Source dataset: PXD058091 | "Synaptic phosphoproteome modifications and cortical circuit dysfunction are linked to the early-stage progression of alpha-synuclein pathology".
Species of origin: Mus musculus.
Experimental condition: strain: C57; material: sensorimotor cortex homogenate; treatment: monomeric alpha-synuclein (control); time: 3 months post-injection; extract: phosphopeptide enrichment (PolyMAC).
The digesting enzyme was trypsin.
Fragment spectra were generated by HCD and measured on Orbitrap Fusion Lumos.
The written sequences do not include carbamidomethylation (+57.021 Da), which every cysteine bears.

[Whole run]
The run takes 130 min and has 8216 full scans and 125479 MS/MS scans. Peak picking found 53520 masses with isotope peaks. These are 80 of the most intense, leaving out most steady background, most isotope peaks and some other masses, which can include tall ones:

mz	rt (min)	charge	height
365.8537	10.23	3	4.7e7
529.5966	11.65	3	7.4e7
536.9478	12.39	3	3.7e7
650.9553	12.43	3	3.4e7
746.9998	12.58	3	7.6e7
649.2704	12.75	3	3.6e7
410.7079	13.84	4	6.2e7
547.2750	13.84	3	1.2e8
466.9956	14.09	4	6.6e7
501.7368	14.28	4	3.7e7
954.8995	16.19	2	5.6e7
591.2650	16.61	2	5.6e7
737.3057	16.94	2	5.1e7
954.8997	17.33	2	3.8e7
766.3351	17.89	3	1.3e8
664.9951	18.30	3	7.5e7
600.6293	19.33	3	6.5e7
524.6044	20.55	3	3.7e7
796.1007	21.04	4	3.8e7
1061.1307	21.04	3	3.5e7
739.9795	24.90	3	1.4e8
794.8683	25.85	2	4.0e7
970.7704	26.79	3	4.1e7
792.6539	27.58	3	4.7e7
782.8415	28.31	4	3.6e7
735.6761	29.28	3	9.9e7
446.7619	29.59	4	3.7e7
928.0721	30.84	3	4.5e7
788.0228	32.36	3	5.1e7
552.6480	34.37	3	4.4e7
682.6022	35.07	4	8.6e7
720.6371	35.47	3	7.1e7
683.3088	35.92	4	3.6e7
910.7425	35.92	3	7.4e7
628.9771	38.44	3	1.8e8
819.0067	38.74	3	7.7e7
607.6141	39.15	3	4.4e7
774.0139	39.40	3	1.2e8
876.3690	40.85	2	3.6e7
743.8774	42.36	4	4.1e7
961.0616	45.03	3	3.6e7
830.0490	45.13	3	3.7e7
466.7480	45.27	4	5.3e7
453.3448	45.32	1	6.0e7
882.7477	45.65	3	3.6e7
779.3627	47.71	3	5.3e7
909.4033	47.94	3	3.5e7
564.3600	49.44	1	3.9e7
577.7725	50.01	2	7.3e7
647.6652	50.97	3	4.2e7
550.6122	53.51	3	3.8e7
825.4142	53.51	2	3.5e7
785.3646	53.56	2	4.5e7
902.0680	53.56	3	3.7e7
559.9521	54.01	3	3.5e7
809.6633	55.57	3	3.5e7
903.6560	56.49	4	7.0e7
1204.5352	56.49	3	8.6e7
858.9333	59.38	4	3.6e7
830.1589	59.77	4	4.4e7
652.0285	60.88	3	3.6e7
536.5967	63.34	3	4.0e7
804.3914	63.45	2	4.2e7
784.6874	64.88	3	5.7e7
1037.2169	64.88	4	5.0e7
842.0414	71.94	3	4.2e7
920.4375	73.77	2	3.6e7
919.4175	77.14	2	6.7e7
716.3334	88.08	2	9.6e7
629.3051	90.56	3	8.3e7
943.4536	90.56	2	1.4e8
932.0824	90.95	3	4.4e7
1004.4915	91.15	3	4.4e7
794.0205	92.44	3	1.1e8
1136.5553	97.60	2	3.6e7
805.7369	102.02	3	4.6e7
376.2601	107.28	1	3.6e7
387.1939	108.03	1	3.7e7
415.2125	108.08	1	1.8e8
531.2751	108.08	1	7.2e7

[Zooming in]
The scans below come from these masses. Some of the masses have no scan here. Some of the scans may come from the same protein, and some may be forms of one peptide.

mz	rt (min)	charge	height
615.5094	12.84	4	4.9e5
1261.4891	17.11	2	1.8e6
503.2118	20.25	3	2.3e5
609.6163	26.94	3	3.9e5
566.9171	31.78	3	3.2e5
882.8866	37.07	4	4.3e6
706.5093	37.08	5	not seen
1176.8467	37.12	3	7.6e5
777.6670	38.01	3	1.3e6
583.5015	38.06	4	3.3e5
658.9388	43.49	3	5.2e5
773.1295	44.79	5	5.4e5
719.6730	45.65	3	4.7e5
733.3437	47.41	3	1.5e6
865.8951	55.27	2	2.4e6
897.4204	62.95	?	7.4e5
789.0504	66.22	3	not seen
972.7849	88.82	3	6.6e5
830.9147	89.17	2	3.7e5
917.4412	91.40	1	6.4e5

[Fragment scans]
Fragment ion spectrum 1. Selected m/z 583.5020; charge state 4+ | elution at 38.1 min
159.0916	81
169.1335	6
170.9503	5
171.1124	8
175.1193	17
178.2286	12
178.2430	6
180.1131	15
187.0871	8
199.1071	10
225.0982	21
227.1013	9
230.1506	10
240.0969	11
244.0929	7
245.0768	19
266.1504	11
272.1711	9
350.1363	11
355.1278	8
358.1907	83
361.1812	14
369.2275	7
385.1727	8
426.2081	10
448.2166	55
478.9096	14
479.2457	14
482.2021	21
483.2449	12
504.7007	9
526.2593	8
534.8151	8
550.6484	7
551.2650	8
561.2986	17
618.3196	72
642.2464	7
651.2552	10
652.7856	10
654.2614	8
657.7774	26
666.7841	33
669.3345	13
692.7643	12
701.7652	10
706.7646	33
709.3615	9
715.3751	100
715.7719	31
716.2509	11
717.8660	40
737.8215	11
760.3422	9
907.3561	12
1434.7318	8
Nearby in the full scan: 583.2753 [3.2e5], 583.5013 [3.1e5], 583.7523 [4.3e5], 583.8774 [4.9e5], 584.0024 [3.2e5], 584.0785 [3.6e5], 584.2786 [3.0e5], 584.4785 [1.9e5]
Sequence: EARS(ph)PGHEGEGGGEWPGISGER - 0.90
Protein: non-specific serine/threonine protein kinase (Lmtk3, A0A3B2WCD2)
Peak annotations:
m/z 159.0916: W immonium
m/z 171.1124: internal-GI
m/z 175.1193: y1
m/z 244.0929: internal-GEG
m/z 358.1907: y7²⁺
m/z 361.1812: y3
m/z 426.2081: b4-H3PO4
m/z 448.2166: y4
m/z 561.2986: y5
m/z 618.3196: y6
m/z 642.2464: b13-H2O²⁺
m/z 651.2552: b13²⁺
m/z 666.7841: b14-H3PO4²⁺
m/z 706.7646: b14-H2O²⁺
m/z 715.3751: y7
m/z 715.7719: b14²⁺

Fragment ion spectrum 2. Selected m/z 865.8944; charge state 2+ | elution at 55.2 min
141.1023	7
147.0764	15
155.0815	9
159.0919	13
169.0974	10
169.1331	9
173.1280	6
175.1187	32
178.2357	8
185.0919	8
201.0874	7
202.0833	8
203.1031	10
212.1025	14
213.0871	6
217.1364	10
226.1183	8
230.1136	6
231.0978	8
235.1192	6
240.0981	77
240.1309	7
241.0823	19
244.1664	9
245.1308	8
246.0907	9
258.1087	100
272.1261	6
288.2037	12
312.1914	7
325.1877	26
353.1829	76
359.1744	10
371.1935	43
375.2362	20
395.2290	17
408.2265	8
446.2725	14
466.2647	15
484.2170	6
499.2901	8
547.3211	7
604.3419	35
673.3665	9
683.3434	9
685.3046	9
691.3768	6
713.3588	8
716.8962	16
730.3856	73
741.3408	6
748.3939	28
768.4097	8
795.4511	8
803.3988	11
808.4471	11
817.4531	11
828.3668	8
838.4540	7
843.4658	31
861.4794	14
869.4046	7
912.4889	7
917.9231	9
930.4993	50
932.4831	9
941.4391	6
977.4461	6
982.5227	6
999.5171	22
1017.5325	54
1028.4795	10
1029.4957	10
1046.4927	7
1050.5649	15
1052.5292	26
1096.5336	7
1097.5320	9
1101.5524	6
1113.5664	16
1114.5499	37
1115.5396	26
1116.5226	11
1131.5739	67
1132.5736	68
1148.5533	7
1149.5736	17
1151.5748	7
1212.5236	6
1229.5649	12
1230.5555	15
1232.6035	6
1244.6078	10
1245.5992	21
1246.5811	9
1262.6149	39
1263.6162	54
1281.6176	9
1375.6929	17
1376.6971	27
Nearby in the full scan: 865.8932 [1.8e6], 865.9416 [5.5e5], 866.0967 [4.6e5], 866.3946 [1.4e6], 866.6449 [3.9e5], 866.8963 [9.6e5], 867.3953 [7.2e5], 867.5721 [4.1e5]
Sequence: EQLMNSS(ph)LGSGTASLR - 0.60 or EQLMNSSLGS(ph)GTASLR - 0.40
The peaks do not settle the modification site.
Protein: Disks large homolog 4 (Dlg4, Q62108)
Peak annotations (top candidate):
m/z 175.1187: y1
m/z 202.0833: internal-NS
m/z 217.1364: internal-LM-CO
m/z 230.1136: a2
m/z 240.0981: b2-H2O
m/z 241.0823: b2-NH3
m/z 245.1308: internal-LM
m/z 246.0907: internal-MN
m/z 258.1087: b2
m/z 288.2037: y2
m/z 353.1829: b3-H2O
m/z 359.1744: internal-LMN
m/z 371.1935: b3
m/z 375.2362: y3
m/z 446.2725: y4
m/z 547.3211: y5
m/z 604.3419: y6
m/z 673.3665: y7-H2O
m/z 685.3046: b6-H2O
m/z 691.3768: y7
m/z 730.3856: y8-H2O
m/z 748.3939: y8
m/z 843.4658: y9-H2O
m/z 861.4794: y9
m/z 930.4993: y10-H3PO4
m/z 1017.5325: y11-H3PO4
m/z 1028.4795: y10
m/z 1131.5739: y12-H3PO4
m/z 1132.5736: y12-H3PO4 13C
m/z 1212.5236: y12-NH3
m/z 1229.5649: y12
m/z 1262.6149: y13-H3PO4
m/z 1263.6162: y13-H3PO4 13C
m/z 1375.6929: y14-H3PO4
m/z 1376.6971: y14-H3PO4 13C

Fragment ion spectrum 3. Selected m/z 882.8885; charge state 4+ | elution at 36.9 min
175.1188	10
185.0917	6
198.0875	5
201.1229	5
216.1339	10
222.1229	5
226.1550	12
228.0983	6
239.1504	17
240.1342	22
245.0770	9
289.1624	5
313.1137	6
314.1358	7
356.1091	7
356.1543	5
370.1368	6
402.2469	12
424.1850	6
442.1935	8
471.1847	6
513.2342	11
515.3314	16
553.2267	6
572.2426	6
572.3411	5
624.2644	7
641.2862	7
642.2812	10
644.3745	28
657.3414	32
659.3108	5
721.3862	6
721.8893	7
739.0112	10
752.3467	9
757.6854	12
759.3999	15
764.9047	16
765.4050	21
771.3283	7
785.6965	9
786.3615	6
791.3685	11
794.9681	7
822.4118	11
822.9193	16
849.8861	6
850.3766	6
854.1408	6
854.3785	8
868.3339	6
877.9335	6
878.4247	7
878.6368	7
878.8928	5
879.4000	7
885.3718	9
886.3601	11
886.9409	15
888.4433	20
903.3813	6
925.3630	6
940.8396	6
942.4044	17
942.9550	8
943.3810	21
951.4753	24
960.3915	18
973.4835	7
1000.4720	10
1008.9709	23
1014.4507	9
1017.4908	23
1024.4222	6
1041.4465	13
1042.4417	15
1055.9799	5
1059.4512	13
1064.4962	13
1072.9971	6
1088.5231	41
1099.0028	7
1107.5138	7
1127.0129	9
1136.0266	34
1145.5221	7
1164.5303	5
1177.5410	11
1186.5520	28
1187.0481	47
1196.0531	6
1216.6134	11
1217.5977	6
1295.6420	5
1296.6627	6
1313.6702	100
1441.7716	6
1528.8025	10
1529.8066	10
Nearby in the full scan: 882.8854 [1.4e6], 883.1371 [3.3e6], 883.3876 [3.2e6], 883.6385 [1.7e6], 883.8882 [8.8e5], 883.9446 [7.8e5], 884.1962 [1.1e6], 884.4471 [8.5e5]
Sequence: QKSDAEEDGVTGS(ph)QDEEDSKPKAEEDEILNR - 0.98
Protein: Calnexin (Canx, P35564)
Peak annotations:
m/z 175.1188: y1
m/z 201.1229: internal-VT
m/z 216.1339: internal-KS
m/z 226.1550: internal-KP
m/z 239.1504: b2-H2O
m/z 240.1342: b2-NH3
m/z 245.0770: internal-ED
m/z 289.1624: y2
m/z 402.2469: y3
m/z 442.1935: b4-NH3
m/z 513.2342: b5-NH3
m/z 515.3314: y4
m/z 572.2426: b11-NH3²⁺
m/z 641.2862: b6-H2O
m/z 642.2812: b6-NH3
m/z 644.3745: y5
m/z 657.3414: y11²⁺
m/z 659.3108: b6
m/z 721.3862: y12²⁺
m/z 721.8893: y12²⁺ 13C
m/z 759.3999: y6
m/z 764.9047: y13²⁺
m/z 765.4050: y13²⁺ 13C
m/z 771.3283: y19³⁺
m/z 822.4118: y14²⁺
m/z 822.9193: y14²⁺ 13C
m/z 877.9335: y15-H2O²⁺
m/z 878.4247: y15-NH3²⁺
m/z 878.6368: p-NH3⁴⁺
m/z 878.8928: p-NH3⁴⁺ 13C
m/z 885.3718: b8-H2O
m/z 886.9409: y15²⁺
m/z 888.4433: y7
m/z 903.3813: b8
m/z 942.9550: y16-NH3²⁺
m/z 960.3915: b9
m/z 1000.4720: y8-NH3
m/z 1008.9709: y17²⁺
m/z 1017.4908: y8
m/z 1041.4465: b10-H2O
m/z 1042.4417: b10-NH3
m/z 1059.4512: b10
m/z 1064.4962: y18-NH3²⁺
m/z 1072.9971: y18²⁺
m/z 1088.5231: y9
m/z 1107.5138: y19-H3PO4²⁺
m/z 1136.0266: y20-H3PO4²⁺
m/z 1186.5520: y21-H3PO4²⁺
m/z 1187.0481: y21-H3PO4²⁺ 13C
m/z 1216.6134: y10
m/z 1295.6420: y11-H2O
m/z 1296.6627: y11-NH3
m/z 1313.6702: y11
m/z 1441.7716: y12
m/z 1528.8025: y13
m/z 1529.8066: y13 13C

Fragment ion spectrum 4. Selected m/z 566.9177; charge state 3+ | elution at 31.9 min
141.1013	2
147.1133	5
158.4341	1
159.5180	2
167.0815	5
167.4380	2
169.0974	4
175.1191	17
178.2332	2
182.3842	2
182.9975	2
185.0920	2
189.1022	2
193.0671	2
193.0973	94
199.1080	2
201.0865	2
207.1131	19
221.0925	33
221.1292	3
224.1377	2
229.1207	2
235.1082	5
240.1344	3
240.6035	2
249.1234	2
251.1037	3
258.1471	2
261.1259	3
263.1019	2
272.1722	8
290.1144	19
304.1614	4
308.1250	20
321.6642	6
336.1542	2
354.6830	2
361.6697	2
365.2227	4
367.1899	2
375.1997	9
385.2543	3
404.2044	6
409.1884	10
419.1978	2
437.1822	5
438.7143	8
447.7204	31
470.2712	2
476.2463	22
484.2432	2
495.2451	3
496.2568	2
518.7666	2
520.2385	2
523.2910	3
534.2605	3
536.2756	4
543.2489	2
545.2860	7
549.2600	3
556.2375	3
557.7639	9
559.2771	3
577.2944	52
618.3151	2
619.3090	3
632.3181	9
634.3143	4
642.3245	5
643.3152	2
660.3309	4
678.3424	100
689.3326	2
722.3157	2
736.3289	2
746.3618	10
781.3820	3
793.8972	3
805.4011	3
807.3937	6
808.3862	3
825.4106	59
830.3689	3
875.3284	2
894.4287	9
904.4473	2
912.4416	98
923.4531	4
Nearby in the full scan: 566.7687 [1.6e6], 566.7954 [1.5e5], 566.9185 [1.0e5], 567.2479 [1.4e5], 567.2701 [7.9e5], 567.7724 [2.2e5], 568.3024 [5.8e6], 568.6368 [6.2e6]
Sequence: LM(ox)HSSS(ph)LTNSCIPR - 0.30 or LM(ox)HSSSLT(ph)NSCIPR - 0.25 or LM(ox)HSS(ph)SLTNSCIPR - 0.20 or LM(ox)HS(ph)SSLTNSCIPR - 0.10
The peaks do not settle the modification site.
Protein: Phosphodiesterase (Pde4d, E9PVU7)
Peak annotations (top candidate):
m/z 175.1191: y1
m/z 261.1259: b2
m/z 272.1722: y2
m/z 385.2543: y3
m/z 534.2605: p-H3PO4³⁺
m/z 545.2860: y4
m/z 632.3181: y5
m/z 746.3618: y6
Apparently also in the isolation window: GYSFTTTAER, charge 2, m/z 566.77; its peaks: b2 221.0925, y2 304.1614, b3 308.1250, y3 375.1997, y4 476.2463, b5 556.2375, y5 577.2944, y6 678.3424, y7 825.4106, y8 912.4416

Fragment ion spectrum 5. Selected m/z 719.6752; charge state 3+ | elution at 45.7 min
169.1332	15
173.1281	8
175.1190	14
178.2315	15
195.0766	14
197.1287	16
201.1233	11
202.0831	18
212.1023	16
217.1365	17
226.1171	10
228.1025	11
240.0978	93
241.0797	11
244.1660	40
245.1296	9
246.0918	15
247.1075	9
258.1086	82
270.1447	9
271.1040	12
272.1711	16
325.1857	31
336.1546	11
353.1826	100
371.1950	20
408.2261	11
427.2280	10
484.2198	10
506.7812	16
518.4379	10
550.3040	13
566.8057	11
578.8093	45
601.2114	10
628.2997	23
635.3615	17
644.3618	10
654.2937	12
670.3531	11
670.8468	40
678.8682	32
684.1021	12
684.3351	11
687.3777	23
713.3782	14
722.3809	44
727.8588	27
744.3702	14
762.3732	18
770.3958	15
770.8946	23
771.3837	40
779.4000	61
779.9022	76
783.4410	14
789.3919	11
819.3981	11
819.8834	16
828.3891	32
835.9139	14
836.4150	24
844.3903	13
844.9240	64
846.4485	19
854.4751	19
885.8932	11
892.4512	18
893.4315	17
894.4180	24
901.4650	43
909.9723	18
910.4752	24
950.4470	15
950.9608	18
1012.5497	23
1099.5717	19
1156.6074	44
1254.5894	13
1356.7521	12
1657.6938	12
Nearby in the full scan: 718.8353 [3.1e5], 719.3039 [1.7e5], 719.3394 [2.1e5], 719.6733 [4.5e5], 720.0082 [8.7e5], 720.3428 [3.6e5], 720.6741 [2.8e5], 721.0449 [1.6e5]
Sequence: EQLMNSSLGSGTASLRS(ph)NPK - 0.80 or EQLMNSSLGSGTAS(ph)LRSNPK - 0.20
The peaks do not settle the modification site.
Protein: Disks large homolog 4 (Dlg4, Q62108)
Peak annotations (top candidate):
m/z 173.1281: internal-SL-CO
m/z 201.1233: internal-SL
m/z 202.0831: internal-NS
m/z 212.1023: internal-NP
m/z 240.0978: b2-H2O
m/z 241.0797: b2-NH3
m/z 244.1660: y2
m/z 246.0918: internal-MN
m/z 258.1086: b2
m/z 353.1826: b3-H2O
m/z 371.1950: b3
m/z 427.2280: y4-H3PO4
m/z 484.2198: b4-H2O
m/z 506.7812: y10-H3PO4²⁺
m/z 550.3040: y11-H3PO4²⁺
m/z 578.8093: y12-H3PO4²⁺
m/z 635.3615: y13-H3PO4²⁺
m/z 678.8682: y14-H3PO4²⁺
m/z 684.3351: y13²⁺
m/z 722.3809: y15-H3PO4²⁺
m/z 727.8588: y14²⁺
m/z 762.3732: y15-H2O²⁺
m/z 771.3837: y15²⁺
m/z 779.4000: y16-H3PO4²⁺
m/z 779.9022: y16-H3PO4²⁺ 13C
m/z 783.4410: y7-H3PO4
m/z 819.3981: y16-H2O²⁺
m/z 819.8834: y16-NH3²⁺
m/z 828.3891: y16²⁺
m/z 844.9240: y17-H3PO4²⁺
m/z 854.4751: y8-H3PO4
m/z 901.4650: y18-H3PO4²⁺
m/z 950.4470: y18²⁺
m/z 1012.5497: y10-H3PO4
m/z 1099.5717: y11-H3PO4
m/z 1156.6074: y12-H3PO4
m/z 1254.5894: y12

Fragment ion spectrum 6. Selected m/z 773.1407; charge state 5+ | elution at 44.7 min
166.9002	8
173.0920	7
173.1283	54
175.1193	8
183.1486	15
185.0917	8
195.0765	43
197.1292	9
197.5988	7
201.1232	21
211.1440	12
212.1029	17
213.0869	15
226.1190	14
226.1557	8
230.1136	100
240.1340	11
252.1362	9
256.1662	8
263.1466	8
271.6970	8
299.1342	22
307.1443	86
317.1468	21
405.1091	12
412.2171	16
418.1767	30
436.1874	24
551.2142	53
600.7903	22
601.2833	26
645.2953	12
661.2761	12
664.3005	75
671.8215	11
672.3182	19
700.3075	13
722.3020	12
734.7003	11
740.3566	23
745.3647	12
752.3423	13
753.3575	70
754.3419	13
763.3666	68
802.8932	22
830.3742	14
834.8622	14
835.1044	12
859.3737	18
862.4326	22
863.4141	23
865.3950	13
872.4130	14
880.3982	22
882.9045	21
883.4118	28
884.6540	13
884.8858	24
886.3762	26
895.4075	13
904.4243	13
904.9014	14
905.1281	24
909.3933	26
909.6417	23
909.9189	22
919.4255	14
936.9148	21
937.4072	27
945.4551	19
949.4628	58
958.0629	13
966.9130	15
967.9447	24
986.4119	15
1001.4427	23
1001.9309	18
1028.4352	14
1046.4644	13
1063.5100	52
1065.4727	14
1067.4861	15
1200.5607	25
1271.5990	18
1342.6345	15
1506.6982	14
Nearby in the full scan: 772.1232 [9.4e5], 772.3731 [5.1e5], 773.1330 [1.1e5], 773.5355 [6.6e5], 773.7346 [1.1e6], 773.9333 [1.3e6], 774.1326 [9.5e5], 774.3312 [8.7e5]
Sequence: TQSIYDDKNHRES(ph)NSNQCVYAAHNSVVIDECK - 0.50 or TQSIYDDKNHRESNS(ph)NQCVYAAHNSVVIDECK - 0.45
The peaks do not settle the modification site.
Protein: Excitatory amino acid transporter 2 (Slc1a2, P43006)
Peak annotations (top candidate):
m/z 173.1283: internal-SI-CO
m/z 201.1232: internal-SI
m/z 212.1029: b2-H2O
m/z 213.0869: b2-NH3
m/z 230.1136: b2
m/z 299.1342: b3-H2O
m/z 307.1443: y2
m/z 317.1468: b3
m/z 405.1091: internal-DEC
m/z 412.2171: b4-H2O
m/z 418.1767: y3-H2O
m/z 436.1874: y3
m/z 551.2142: y4
m/z 600.7903: y10²⁺
m/z 664.3005: y5
m/z 671.8215: y12²⁺
m/z 745.3647: y6-H2O
m/z 753.3575: y13²⁺
m/z 763.3666: y6
m/z 802.8932: y14²⁺
m/z 862.4326: y7
m/z 882.9045: y15²⁺
m/z 883.4118: y15²⁺ 13C
m/z 949.4628: y8
m/z 1063.5100: y9
m/z 1065.4727: b9
m/z 1200.5607: y10
m/z 1271.5990: y11
m/z 1342.6345: y12

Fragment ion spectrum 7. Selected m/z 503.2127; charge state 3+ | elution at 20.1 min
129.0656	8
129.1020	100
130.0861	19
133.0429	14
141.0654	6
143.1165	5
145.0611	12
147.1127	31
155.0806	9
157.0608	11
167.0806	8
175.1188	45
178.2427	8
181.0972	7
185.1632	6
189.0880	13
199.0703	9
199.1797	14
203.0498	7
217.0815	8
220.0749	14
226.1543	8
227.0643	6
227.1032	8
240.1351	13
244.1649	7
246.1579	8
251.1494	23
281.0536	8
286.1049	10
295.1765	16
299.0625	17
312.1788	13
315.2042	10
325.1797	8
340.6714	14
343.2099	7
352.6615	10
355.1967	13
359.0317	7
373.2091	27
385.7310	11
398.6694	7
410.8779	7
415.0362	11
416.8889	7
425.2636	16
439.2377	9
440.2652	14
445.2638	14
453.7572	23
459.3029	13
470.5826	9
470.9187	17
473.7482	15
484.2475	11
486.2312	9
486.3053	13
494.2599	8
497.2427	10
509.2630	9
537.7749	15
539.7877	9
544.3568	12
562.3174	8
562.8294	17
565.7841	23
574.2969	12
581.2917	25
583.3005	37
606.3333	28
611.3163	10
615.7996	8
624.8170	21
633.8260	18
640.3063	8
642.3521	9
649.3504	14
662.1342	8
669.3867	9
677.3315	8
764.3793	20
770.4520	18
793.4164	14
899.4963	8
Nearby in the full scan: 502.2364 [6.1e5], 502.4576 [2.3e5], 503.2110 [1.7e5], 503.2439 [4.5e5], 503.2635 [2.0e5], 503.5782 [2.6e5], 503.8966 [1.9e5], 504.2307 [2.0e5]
Sequence: CSSGAS(ph)LDSHLHR as its M+1 isotope - 0.98
Protein: Small G protein signaling modulator 1 (Sgsm1, Q8BPQ7)
Peak annotations:
m/z 133.0429: a1
m/z 175.1188: y1
m/z 220.0749: a2
m/z 312.1788: y2
m/z 325.1797: y5²⁺
m/z 425.2636: y3
m/z 439.2377: y7²⁺
m/z 473.7482: y8-H3PO4²⁺
m/z 509.2630: y9-H3PO4²⁺
m/z 537.7749: y10-H3PO4²⁺
m/z 562.3174: y4
m/z 581.2917: y11-H3PO4²⁺
m/z 624.8170: y12-H3PO4²⁺
m/z 649.3504: y5
m/z 764.3793: y6

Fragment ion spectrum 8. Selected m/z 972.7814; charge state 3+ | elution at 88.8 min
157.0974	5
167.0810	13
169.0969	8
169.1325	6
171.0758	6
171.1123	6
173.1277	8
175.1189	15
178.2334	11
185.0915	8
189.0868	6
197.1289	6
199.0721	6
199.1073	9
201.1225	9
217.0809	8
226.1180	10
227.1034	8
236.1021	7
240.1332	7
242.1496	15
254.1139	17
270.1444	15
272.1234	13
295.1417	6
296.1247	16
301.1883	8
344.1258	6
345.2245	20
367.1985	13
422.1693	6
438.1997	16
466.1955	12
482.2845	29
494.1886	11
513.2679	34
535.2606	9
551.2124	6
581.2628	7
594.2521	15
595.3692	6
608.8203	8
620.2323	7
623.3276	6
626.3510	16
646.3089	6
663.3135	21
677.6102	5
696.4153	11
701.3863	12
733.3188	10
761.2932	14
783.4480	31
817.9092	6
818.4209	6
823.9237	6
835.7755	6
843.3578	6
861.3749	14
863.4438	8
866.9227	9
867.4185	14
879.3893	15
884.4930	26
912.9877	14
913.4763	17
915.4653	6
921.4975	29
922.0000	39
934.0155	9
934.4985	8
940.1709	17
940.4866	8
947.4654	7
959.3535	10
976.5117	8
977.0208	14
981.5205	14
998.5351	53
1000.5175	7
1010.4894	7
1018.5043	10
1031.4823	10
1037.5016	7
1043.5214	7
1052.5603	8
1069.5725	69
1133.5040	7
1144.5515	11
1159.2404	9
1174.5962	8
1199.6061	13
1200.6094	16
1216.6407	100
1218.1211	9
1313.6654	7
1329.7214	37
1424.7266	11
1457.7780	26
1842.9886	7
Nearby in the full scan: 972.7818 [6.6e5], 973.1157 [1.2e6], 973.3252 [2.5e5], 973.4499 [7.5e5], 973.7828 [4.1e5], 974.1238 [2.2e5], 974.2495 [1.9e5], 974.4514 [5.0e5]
Sequence: ESPS(ph)EGS(ph)LQPSSIQIFANTSTLHGIR - 0.35 or ES(ph)PSEGS(ph)LQPSSIQIFANTSTLHGIR - 0.25 or ES(ph)PS(ph)EGSLQPSSIQIFANTSTLHGIR - 0.25
The peaks do not settle the modification site.
Protein: Acid-sensing ion channel 2 (Asic2, Q925H0)
Peak annotations (top candidate):
m/z 157.0974: internal-SP-CO
m/z 167.0810: internal-SP-H2O
m/z 171.1123: internal-GI
m/z 173.1277: internal-SI-CO
m/z 175.1189: y1
m/z 185.0915: internal-SP
m/z 189.0868: a2
m/z 199.0721: b2-H2O
m/z 201.1225: internal-SI
m/z 217.0809: b2
m/z 226.1180: internal-QP
m/z 242.1496: internal-LQ
m/z 254.1139: internal-PSS-H2O
m/z 272.1234: internal-PSS
m/z 296.1247: b3-H2O
m/z 345.2245: y3
m/z 482.2845: y4
m/z 513.2679: internal-PSSIQ
m/z 595.3692: y5
m/z 608.8203: y11²⁺
m/z 626.3510: internal-PSSIQI
m/z 696.4153: y6
m/z 783.4480: y7
m/z 884.4930: y8
m/z 912.9877: y17-NH3²⁺
m/z 921.4975: y17²⁺
m/z 922.0000: y17²⁺ 13C
m/z 976.5117: y18-H2O²⁺
m/z 977.0208: y18-NH3²⁺
m/z 981.5205: y9-NH3
m/z 998.5351: y9
m/z 1052.5603: y10-NH3
m/z 1069.5725: y10
m/z 1199.6061: y11-NH3
m/z 1200.6094: y11-NH3 13C
m/z 1216.6407: y11
m/z 1329.7214: y12
m/z 1457.7780: y13

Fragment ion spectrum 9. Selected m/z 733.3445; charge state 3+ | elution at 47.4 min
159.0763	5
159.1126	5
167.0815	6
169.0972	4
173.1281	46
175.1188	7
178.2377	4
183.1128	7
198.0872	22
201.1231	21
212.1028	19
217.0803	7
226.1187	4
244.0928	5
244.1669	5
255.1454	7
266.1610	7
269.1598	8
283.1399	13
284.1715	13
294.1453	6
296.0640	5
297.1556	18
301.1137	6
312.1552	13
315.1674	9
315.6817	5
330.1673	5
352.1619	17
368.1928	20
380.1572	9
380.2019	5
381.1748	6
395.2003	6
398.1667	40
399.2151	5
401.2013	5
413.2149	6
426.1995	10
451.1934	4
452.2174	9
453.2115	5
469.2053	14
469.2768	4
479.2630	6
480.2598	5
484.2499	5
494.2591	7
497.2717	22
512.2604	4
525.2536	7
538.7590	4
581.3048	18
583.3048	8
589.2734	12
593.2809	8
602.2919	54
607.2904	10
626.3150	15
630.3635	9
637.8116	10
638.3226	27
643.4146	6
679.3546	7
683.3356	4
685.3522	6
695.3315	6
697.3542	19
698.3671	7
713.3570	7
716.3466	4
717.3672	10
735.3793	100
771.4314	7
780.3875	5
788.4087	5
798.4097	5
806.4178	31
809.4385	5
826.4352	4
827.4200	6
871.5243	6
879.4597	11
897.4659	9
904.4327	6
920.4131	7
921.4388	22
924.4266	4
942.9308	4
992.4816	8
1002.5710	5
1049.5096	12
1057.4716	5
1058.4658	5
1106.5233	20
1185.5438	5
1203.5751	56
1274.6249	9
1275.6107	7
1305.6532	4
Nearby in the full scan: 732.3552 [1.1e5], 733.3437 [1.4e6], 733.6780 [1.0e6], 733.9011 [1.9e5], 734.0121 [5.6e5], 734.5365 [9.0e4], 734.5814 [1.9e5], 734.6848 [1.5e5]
Sequence: TVNT(ph)VESLAPGGADAPGPAEHK - 0.80 or TVNTVES(ph)LAPGGADAPGPAEHK - 0.20
The peaks do not settle the modification site.
Protein: OTU domain-containing protein 7A (Otud7a, Q8R554)
Peak annotations (top candidate):
m/z 169.0972: internal-AP
m/z 173.1281: a2
m/z 183.1128: b2-H2O
m/z 201.1231: b2
m/z 212.1028: internal-PGG
m/z 217.0803: internal-ES
m/z 226.1187: internal-APG
m/z 244.0928: internal-GAD
m/z 266.1610: y2-H2O
m/z 283.1399: internal-APGG
m/z 284.1715: y2
m/z 296.0640: internal-NT(ph)
m/z 297.1556: b3-H2O
m/z 301.1137: internal-GGAD
m/z 312.1552: internal-ESL-H2O
m/z 315.1674: b3
m/z 330.1673: internal-ESL
m/z 368.1928: y7²⁺
m/z 395.2003: y3-H2O
m/z 398.1667: internal-PGGAD
m/z 401.2013: internal-ESLA
m/z 413.2149: y3
m/z 452.2174: y9-H2O²⁺
m/z 469.2053: internal-PGGADA
m/z 484.2499: y4
m/z 497.2717: b5-H3PO4
m/z 525.2536: y11²⁺
m/z 581.3048: y5
m/z 589.2734: internal-PGPAEH
m/z 593.2809: y13-H2O²⁺
m/z 602.2919: y13²⁺
m/z 626.3150: b6-H3PO4
m/z 637.8116: y14²⁺
m/z 638.3226: y6
m/z 685.3522: y15-H2O²⁺
m/z 717.3672: y7-H2O
m/z 735.3793: y7
m/z 788.4087: y8-H2O
m/z 806.4178: y8
m/z 826.4352: b8-H3PO4
m/z 897.4659: b9-H3PO4
m/z 921.4388: y9
m/z 992.4816: y10
m/z 1049.5096: y11
m/z 1106.5233: y12
m/z 1203.5751: y13
m/z 1274.6249: y14

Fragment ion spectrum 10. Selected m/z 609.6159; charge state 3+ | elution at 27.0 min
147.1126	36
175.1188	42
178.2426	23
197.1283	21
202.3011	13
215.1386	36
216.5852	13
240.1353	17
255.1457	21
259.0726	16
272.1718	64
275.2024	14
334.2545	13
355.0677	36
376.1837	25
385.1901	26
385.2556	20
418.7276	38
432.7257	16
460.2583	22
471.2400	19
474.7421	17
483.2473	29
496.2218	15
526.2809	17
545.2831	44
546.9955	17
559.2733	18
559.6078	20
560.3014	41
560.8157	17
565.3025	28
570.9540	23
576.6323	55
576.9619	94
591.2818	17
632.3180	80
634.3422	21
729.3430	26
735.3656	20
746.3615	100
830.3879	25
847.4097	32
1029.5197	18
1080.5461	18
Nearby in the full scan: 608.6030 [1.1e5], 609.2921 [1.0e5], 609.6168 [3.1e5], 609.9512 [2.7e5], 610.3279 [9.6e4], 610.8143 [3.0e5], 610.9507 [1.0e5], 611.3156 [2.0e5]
Sequence: KLM(ox)HSSS(ph)LTNSCIPR - 0.45 or KLM(ox)HS(ph)SSLTNSCIPR - 0.30 or KLM(ox)HSS(ph)SLTNSCIPR - 0.25
The peaks do not settle the modification site.
Protein: Phosphodiesterase (Pde4d, E9PVU7)
Peak annotations (top candidate):
m/z 175.1188: y1
m/z 197.1283: internal-LT-H2O
m/z 215.1386: internal-LT
m/z 255.1457: y2-NH3
m/z 272.1718: y2
m/z 385.1901: b7-H3PO4²⁺
m/z 385.2556: y3
m/z 526.2809: b4
m/z 545.2831: y4
m/z 632.3180: y5
m/z 746.3615: y6
m/z 830.3879: y7-NH3
m/z 847.4097: y7
m/z 1029.5197: y9-H3PO4

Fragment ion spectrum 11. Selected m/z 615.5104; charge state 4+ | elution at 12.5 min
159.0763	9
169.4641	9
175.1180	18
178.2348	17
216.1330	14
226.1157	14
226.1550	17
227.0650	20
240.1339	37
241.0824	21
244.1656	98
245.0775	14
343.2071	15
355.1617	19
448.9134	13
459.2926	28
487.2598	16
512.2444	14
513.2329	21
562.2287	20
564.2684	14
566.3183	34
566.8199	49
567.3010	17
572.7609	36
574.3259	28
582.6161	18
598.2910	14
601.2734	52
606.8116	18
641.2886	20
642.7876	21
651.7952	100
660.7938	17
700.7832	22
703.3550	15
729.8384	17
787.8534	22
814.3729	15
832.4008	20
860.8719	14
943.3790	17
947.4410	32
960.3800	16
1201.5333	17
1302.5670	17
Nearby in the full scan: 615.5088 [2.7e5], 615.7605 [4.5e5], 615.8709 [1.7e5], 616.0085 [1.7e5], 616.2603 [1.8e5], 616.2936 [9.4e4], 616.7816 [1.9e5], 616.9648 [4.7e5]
Compared with scan 3, this peptide measures about 1069.51 Da lighter. Recurring here: that scan's b9. Moved by the same mass: that scan's y11 to 244.1656 (y2 here), y13 to 459.2926 (y4 here).
Sequence: QKSDAEEDGVTGS(ph)QDEEDSKPK - 0.99
Protein: Calnexin (Canx, P35564)
Peak annotations:
m/z 159.0763: internal-TG
m/z 216.1330: internal-KS
m/z 226.1550: y2-H2O
m/z 227.0650: internal-ED-H2O
m/z 240.1339: b2-NH3
m/z 244.1656: y2
m/z 245.0775: internal-ED
m/z 459.2926: y4
m/z 512.2444: b5-H2O
m/z 513.2329: b5-NH3
m/z 572.7609: y10-H3PO4²⁺
m/z 574.3259: y5
m/z 601.2734: y11-H3PO4²⁺
m/z 641.2886: b6-H2O
m/z 651.7952: y12-H3PO4²⁺
m/z 700.7832: y12²⁺
m/z 703.3550: y6
m/z 729.8384: y14-H3PO4²⁺
m/z 832.4008: y7
m/z 943.3790: b9-NH3
m/z 947.4410: y8
m/z 960.3800: b9
m/z 1201.5333: y11-H3PO4
m/z 1302.5670: y12-H3PO4

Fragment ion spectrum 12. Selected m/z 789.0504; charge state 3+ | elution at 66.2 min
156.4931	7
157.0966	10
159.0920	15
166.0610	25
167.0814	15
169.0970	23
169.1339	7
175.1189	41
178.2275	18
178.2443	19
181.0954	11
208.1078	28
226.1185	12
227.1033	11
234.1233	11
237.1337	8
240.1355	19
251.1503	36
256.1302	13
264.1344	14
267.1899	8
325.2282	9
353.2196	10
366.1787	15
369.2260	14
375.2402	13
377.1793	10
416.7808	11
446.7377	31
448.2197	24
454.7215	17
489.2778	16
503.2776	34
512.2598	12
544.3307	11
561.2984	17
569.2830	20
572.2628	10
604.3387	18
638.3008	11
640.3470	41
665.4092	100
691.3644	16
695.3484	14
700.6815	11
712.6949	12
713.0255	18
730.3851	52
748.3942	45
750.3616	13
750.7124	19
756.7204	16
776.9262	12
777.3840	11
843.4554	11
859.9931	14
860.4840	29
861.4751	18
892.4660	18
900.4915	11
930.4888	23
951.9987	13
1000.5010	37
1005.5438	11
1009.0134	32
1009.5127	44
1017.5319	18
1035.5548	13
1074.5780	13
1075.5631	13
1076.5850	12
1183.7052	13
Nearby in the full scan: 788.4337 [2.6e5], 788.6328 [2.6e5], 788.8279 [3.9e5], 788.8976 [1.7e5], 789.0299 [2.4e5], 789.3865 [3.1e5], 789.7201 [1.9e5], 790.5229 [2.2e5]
Sequence: IHDLREQLMNSS(ph)LGSGTASLR - 0.80 or IHDLREQLMNS(ph)SLGSGTASLR - 0.20
The peaks do not settle the modification site.
Protein: Disks large homolog 4 (Dlg4, Q62108)
Peak annotations (top candidate):
m/z 175.1189: y1
m/z 240.1355: b4²⁺
m/z 251.1503: b2
m/z 366.1787: b3
m/z 375.2402: y3
m/z 446.7377: b7²⁺
m/z 503.2776: b8²⁺
m/z 604.3387: y6
m/z 691.3644: y7
m/z 730.3851: y8-H2O
m/z 748.3942: y8
m/z 843.4554: y9-H2O
m/z 861.4751: y9
m/z 892.4660: b7
m/z 930.4888: y10-H3PO4
m/z 1000.5010: y18²⁺
m/z 1005.5438: b8
m/z 1009.0134: y19-H3PO4²⁺
m/z 1009.5127: y19-H3PO4²⁺ 13C
m/z 1017.5319: y11-H3PO4

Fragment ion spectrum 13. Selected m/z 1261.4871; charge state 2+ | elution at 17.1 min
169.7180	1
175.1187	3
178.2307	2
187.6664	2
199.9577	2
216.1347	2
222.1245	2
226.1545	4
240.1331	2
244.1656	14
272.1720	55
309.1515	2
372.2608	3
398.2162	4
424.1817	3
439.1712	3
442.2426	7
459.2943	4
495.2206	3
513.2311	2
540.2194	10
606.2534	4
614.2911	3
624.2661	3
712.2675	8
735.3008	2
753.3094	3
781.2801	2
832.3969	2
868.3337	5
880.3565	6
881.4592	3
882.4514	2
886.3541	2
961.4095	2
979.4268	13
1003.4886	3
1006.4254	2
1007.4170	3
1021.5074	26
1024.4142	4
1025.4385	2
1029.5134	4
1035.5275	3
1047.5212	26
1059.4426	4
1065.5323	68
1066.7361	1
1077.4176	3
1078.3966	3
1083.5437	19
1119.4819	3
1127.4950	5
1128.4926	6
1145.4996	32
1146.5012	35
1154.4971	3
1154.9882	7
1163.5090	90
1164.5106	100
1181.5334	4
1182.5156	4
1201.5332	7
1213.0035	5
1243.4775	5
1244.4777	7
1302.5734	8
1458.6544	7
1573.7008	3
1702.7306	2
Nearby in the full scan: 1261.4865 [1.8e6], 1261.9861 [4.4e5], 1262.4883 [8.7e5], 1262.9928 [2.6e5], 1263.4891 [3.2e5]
Compared with scan 11, this peptide measures about 62.95 Da heavier. The peaks in common include that scan's y2, y4 and y7.
Sequence: (pyro)-QKS(ph)DAEEDGVTGS(ph)QDEEDSKPK - 0.75 or (pyro)-QKS(ph)DAEEDGVT(ph)GSQDEEDSKPK - 0.15
The peaks do not settle the modification site.
Protein: Calnexin (Canx, P35564)
Peak annotations (top candidate):
m/z 222.1245: b2-H2O
m/z 226.1545: y2-H2O
m/z 240.1331: b2
m/z 244.1656: y2
m/z 309.1515: b3-H3PO4
m/z 372.2608: y3
m/z 424.1817: b4-H3PO4
m/z 459.2943: y4
m/z 495.2206: b5-H3PO4
m/z 624.2661: b6-H3PO4
m/z 753.3094: b7-H3PO4
m/z 832.3969: y7
m/z 868.3337: b8-H3PO4
m/z 1024.4142: b10-H3PO4
m/z 1201.5332: y11-H3PO4
m/z 1302.5734: y12-H3PO4
m/z 1458.6544: y14-H3PO4
m/z 1573.7008: y15-H3PO4
m/z 1702.7306: y16-H3PO4

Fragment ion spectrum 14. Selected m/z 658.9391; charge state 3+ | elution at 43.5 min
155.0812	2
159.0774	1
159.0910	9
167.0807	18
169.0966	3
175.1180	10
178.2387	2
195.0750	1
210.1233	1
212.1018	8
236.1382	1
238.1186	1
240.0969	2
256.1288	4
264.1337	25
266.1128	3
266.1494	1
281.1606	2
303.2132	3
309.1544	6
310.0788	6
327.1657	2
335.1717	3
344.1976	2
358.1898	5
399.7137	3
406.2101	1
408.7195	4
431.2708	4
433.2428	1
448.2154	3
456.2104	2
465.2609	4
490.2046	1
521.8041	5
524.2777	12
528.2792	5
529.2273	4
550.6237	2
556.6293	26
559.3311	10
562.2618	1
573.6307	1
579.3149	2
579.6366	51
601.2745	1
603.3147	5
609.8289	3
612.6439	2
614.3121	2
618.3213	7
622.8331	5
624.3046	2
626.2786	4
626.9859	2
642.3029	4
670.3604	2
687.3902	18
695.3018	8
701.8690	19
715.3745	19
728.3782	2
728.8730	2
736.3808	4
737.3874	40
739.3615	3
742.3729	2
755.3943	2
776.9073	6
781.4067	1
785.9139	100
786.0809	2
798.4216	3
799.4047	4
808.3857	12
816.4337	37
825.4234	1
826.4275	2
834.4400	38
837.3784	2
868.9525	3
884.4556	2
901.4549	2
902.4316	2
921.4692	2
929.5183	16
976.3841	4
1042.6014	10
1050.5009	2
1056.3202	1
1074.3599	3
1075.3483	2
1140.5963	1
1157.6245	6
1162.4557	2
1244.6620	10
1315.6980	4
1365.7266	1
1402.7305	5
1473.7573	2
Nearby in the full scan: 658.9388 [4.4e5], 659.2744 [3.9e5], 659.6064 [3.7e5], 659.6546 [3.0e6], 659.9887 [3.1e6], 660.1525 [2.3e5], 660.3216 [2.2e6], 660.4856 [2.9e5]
Against scan 1, this peptide measures about 356.18 Da lighter. Recurring here: scan 1's y1, y4, y6, y7 and y7²⁺.
Sequence: S(ph)PGHEGEGGGEWPGISGER - 0.90
Protein: non-specific serine/threonine protein kinase (Lmtk3, A0A3B2WCD2)
Peak annotations:
m/z 159.0910: W immonium
m/z 167.0807: b2-H3PO4
m/z 175.1180: y1
m/z 358.1898: y7²⁺
m/z 448.2154: y4
m/z 490.2046: b5-H3PO4
m/z 618.3213: y6
m/z 626.2786: p-H3PO4³⁺
m/z 715.3745: y7
m/z 901.4549: y8
m/z 976.3841: b11-H3PO4
m/z 1074.3599: b11
m/z 1162.4557: b12-H3PO4

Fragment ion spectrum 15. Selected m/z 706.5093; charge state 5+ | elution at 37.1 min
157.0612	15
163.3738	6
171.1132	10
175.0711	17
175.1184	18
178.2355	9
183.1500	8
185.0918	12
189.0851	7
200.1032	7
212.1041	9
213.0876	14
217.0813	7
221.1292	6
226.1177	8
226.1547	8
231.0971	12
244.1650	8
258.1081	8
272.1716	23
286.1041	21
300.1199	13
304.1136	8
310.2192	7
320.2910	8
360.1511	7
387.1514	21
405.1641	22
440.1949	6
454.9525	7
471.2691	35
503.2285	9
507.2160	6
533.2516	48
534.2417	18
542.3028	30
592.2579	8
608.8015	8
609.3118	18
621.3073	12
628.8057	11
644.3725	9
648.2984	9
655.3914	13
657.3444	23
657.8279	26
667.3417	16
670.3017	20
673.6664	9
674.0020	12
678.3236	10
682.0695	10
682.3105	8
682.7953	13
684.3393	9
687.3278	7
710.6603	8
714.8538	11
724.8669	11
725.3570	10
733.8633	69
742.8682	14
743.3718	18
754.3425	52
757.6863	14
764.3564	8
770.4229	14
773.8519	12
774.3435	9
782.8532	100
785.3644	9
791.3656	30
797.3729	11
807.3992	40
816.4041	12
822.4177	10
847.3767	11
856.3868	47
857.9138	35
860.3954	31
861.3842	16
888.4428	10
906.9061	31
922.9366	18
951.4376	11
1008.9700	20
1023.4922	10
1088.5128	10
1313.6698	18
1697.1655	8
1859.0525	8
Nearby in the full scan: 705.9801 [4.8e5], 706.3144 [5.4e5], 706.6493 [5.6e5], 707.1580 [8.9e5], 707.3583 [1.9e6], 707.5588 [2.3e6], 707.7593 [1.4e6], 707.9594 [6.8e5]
Same neutral mass as scan 3, in a different charge state and at about the same time. A modification may sit on another residue here, which would move the fragments between the two sites. Recurring here: scan 3's y1, y5, y7, y9, y11, y11²⁺, y14²⁺ and y17²⁺.
Sequence: QKS(ph)DAEEDGVTGSQDEEDSKPKAEEDEILNR - 0.65 or QKSDAEEDGVT(ph)GSQDEEDSKPKAEEDEILNR - 0.10 or QKSDAEEDGVTGS(ph)QDEEDSKPKAEEDEILNR - 0.10
The peaks do not settle the modification site.
Protein: Calnexin (Canx, P35564)
Peak annotations (top candidate):
m/z 175.1184: y1
m/z 608.8015: y10²⁺
m/z 644.3725: y5
m/z 657.3444: y11²⁺
m/z 797.3729: y21³⁺
m/z 822.4177: y14²⁺
m/z 888.4428: y7
m/z 1008.9700: y17²⁺
m/z 1088.5128: y9
m/z 1313.6698: y11

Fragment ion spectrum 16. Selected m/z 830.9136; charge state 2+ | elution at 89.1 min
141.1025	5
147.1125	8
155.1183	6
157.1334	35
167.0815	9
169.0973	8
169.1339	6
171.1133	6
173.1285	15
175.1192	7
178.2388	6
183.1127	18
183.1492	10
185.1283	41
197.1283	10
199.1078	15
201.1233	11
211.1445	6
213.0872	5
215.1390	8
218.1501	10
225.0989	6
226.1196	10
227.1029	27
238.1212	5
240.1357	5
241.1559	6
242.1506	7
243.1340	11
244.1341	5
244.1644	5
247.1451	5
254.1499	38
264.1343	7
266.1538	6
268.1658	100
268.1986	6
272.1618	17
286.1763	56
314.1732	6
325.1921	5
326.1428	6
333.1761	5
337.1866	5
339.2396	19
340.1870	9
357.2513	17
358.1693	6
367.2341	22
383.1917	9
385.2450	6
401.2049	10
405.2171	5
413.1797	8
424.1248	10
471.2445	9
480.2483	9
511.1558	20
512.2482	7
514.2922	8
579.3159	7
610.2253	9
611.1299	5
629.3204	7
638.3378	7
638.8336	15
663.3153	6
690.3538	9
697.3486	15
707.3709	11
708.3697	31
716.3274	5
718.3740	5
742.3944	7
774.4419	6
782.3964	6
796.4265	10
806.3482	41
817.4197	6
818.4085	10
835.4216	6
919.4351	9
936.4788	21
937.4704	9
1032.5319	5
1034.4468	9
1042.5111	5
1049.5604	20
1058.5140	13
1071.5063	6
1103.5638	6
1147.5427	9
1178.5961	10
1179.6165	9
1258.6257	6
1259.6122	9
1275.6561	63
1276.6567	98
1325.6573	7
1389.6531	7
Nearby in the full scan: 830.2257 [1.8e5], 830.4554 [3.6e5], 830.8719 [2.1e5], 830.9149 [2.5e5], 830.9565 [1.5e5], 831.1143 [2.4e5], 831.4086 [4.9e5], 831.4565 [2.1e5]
Sequence: LSAIEIDIPVVSHST(ph) - 0.60 or LSAIEIDIPVVSHS(ph)T - 0.35
The peaks do not settle the modification site.
Protein: Claudin-12 (Cldn12, Q9ET43)
Peak annotations (top candidate):
m/z 173.1285: a2
m/z 183.1127: b2-H2O
m/z 201.1233: b2
m/z 244.1644: a3
m/z 254.1499: b3-H2O
m/z 272.1618: b3
m/z 314.1732: internal-AIE
m/z 326.1428: y3-H3PO4
m/z 357.2513: a4
m/z 367.2341: b4-H2O
m/z 385.2450: b4
m/z 401.2049: internal-SAIE
m/z 413.1797: y4-H3PO4
m/z 424.1248: y3
m/z 471.2445: internal-IEID
m/z 511.1558: y4
m/z 512.2482: y5-H3PO4
m/z 514.2922: b5
m/z 610.2253: y5
m/z 708.3697: y7-H3PO4
m/z 742.3944: b7
m/z 806.3482: y7
m/z 919.4351: y8
m/z 936.4788: y9-H3PO4
m/z 1034.4468: y9
m/z 1049.5604: y10-H3PO4
m/z 1147.5427: y10
m/z 1178.5961: y11-H3PO4
m/z 1389.6531: y12
Apparently also in the isolation window: ALTVPELTQQVFDAK, charge 2, m/z 830.45; its peaks: y1 147.1125, b2 185.1283, y2 218.1501, b3 286.1763, y3 333.1761, y4 480.2483, y5 579.3159, y6 707.3709, y11 1275.6561

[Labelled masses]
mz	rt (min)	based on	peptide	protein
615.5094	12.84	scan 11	QKSDAEEDGVTGS(ph)QDEEDSKPK	Canx
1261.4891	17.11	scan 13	(pyro)-QKS(ph)DAEEDGVTGS(ph)QDEEDSKPK (site uncertain)	Canx
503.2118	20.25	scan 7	CSSGAS(ph)LDSHLHR as its M+1 isotope	Sgsm1
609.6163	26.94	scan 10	KLM(ox)HSSS(ph)LTNSCIPR (site uncertain)	Pde4d
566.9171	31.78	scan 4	LM(ox)HSSS(ph)LTNSCIPR (site uncertain)	Pde4d
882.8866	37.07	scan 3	QKSDAEEDGVTGS(ph)QDEEDSKPKAEEDEILNR	Canx
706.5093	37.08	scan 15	QKS(ph)DAEEDGVTGSQDEEDSKPKAEEDEILNR (site uncertain)	Canx
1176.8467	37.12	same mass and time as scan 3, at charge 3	QKSDAEEDGVTGS(ph)QDEEDSKPKAEEDEILNR	Canx
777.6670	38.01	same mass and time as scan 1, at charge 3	EARS(ph)PGHEGEGGGEWPGISGER	Lmtk3
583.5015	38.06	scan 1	EARS(ph)PGHEGEGGGEWPGISGER	Lmtk3
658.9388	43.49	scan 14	S(ph)PGHEGEGGGEWPGISGER	Lmtk3
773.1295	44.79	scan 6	TQSIYDDKNHRES(ph)NSNQCVYAAHNSVVIDECK (site uncertain)	Slc1a2
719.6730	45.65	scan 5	EQLMNSSLGSGTASLRS(ph)NPK (site uncertain)	Dlg4
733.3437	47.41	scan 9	TVNT(ph)VESLAPGGADAPGPAEHK (site uncertain)	Otud7a
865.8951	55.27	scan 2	EQLMNSS(ph)LGSGTASLR (site uncertain)	Dlg4
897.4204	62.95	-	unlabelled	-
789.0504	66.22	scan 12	IHDLREQLMNSS(ph)LGSGTASLR (site uncertain)	Dlg4
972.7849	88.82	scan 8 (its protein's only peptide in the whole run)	ESPS(ph)EGS(ph)LQPSSIQIFANTSTLHGIR (site uncertain)	Asic2 (rests on one peptide)
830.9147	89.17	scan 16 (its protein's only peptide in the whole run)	LSAIEIDIPVVSHST(ph) (site uncertain)	Cldn12 (rests on one peptide)
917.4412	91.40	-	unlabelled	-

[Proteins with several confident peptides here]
- Scans 1 and 14: 2 peptides of non-specific serine/threonine protein kinase (Lmtk3, A0A3B2WCD2). These scans cover residues 874-895 of its 1446 residues.
- Scans 2, 5 and 12: 3 peptides of Disks large homolog 4 (Dlg4, Q62108). These scans cover residues 404-428 of its 724 residues.
- Scans 3, 11, 13 and 15: 2 peptides of Calnexin (Canx, P35564). These scans cover residues 551-581 of its 591 residues.
- Scans 4 and 10: 2 peptides of Phosphodiesterase (Pde4d, E9PVU7). These scans cover residues 364-378 of its 803 residues.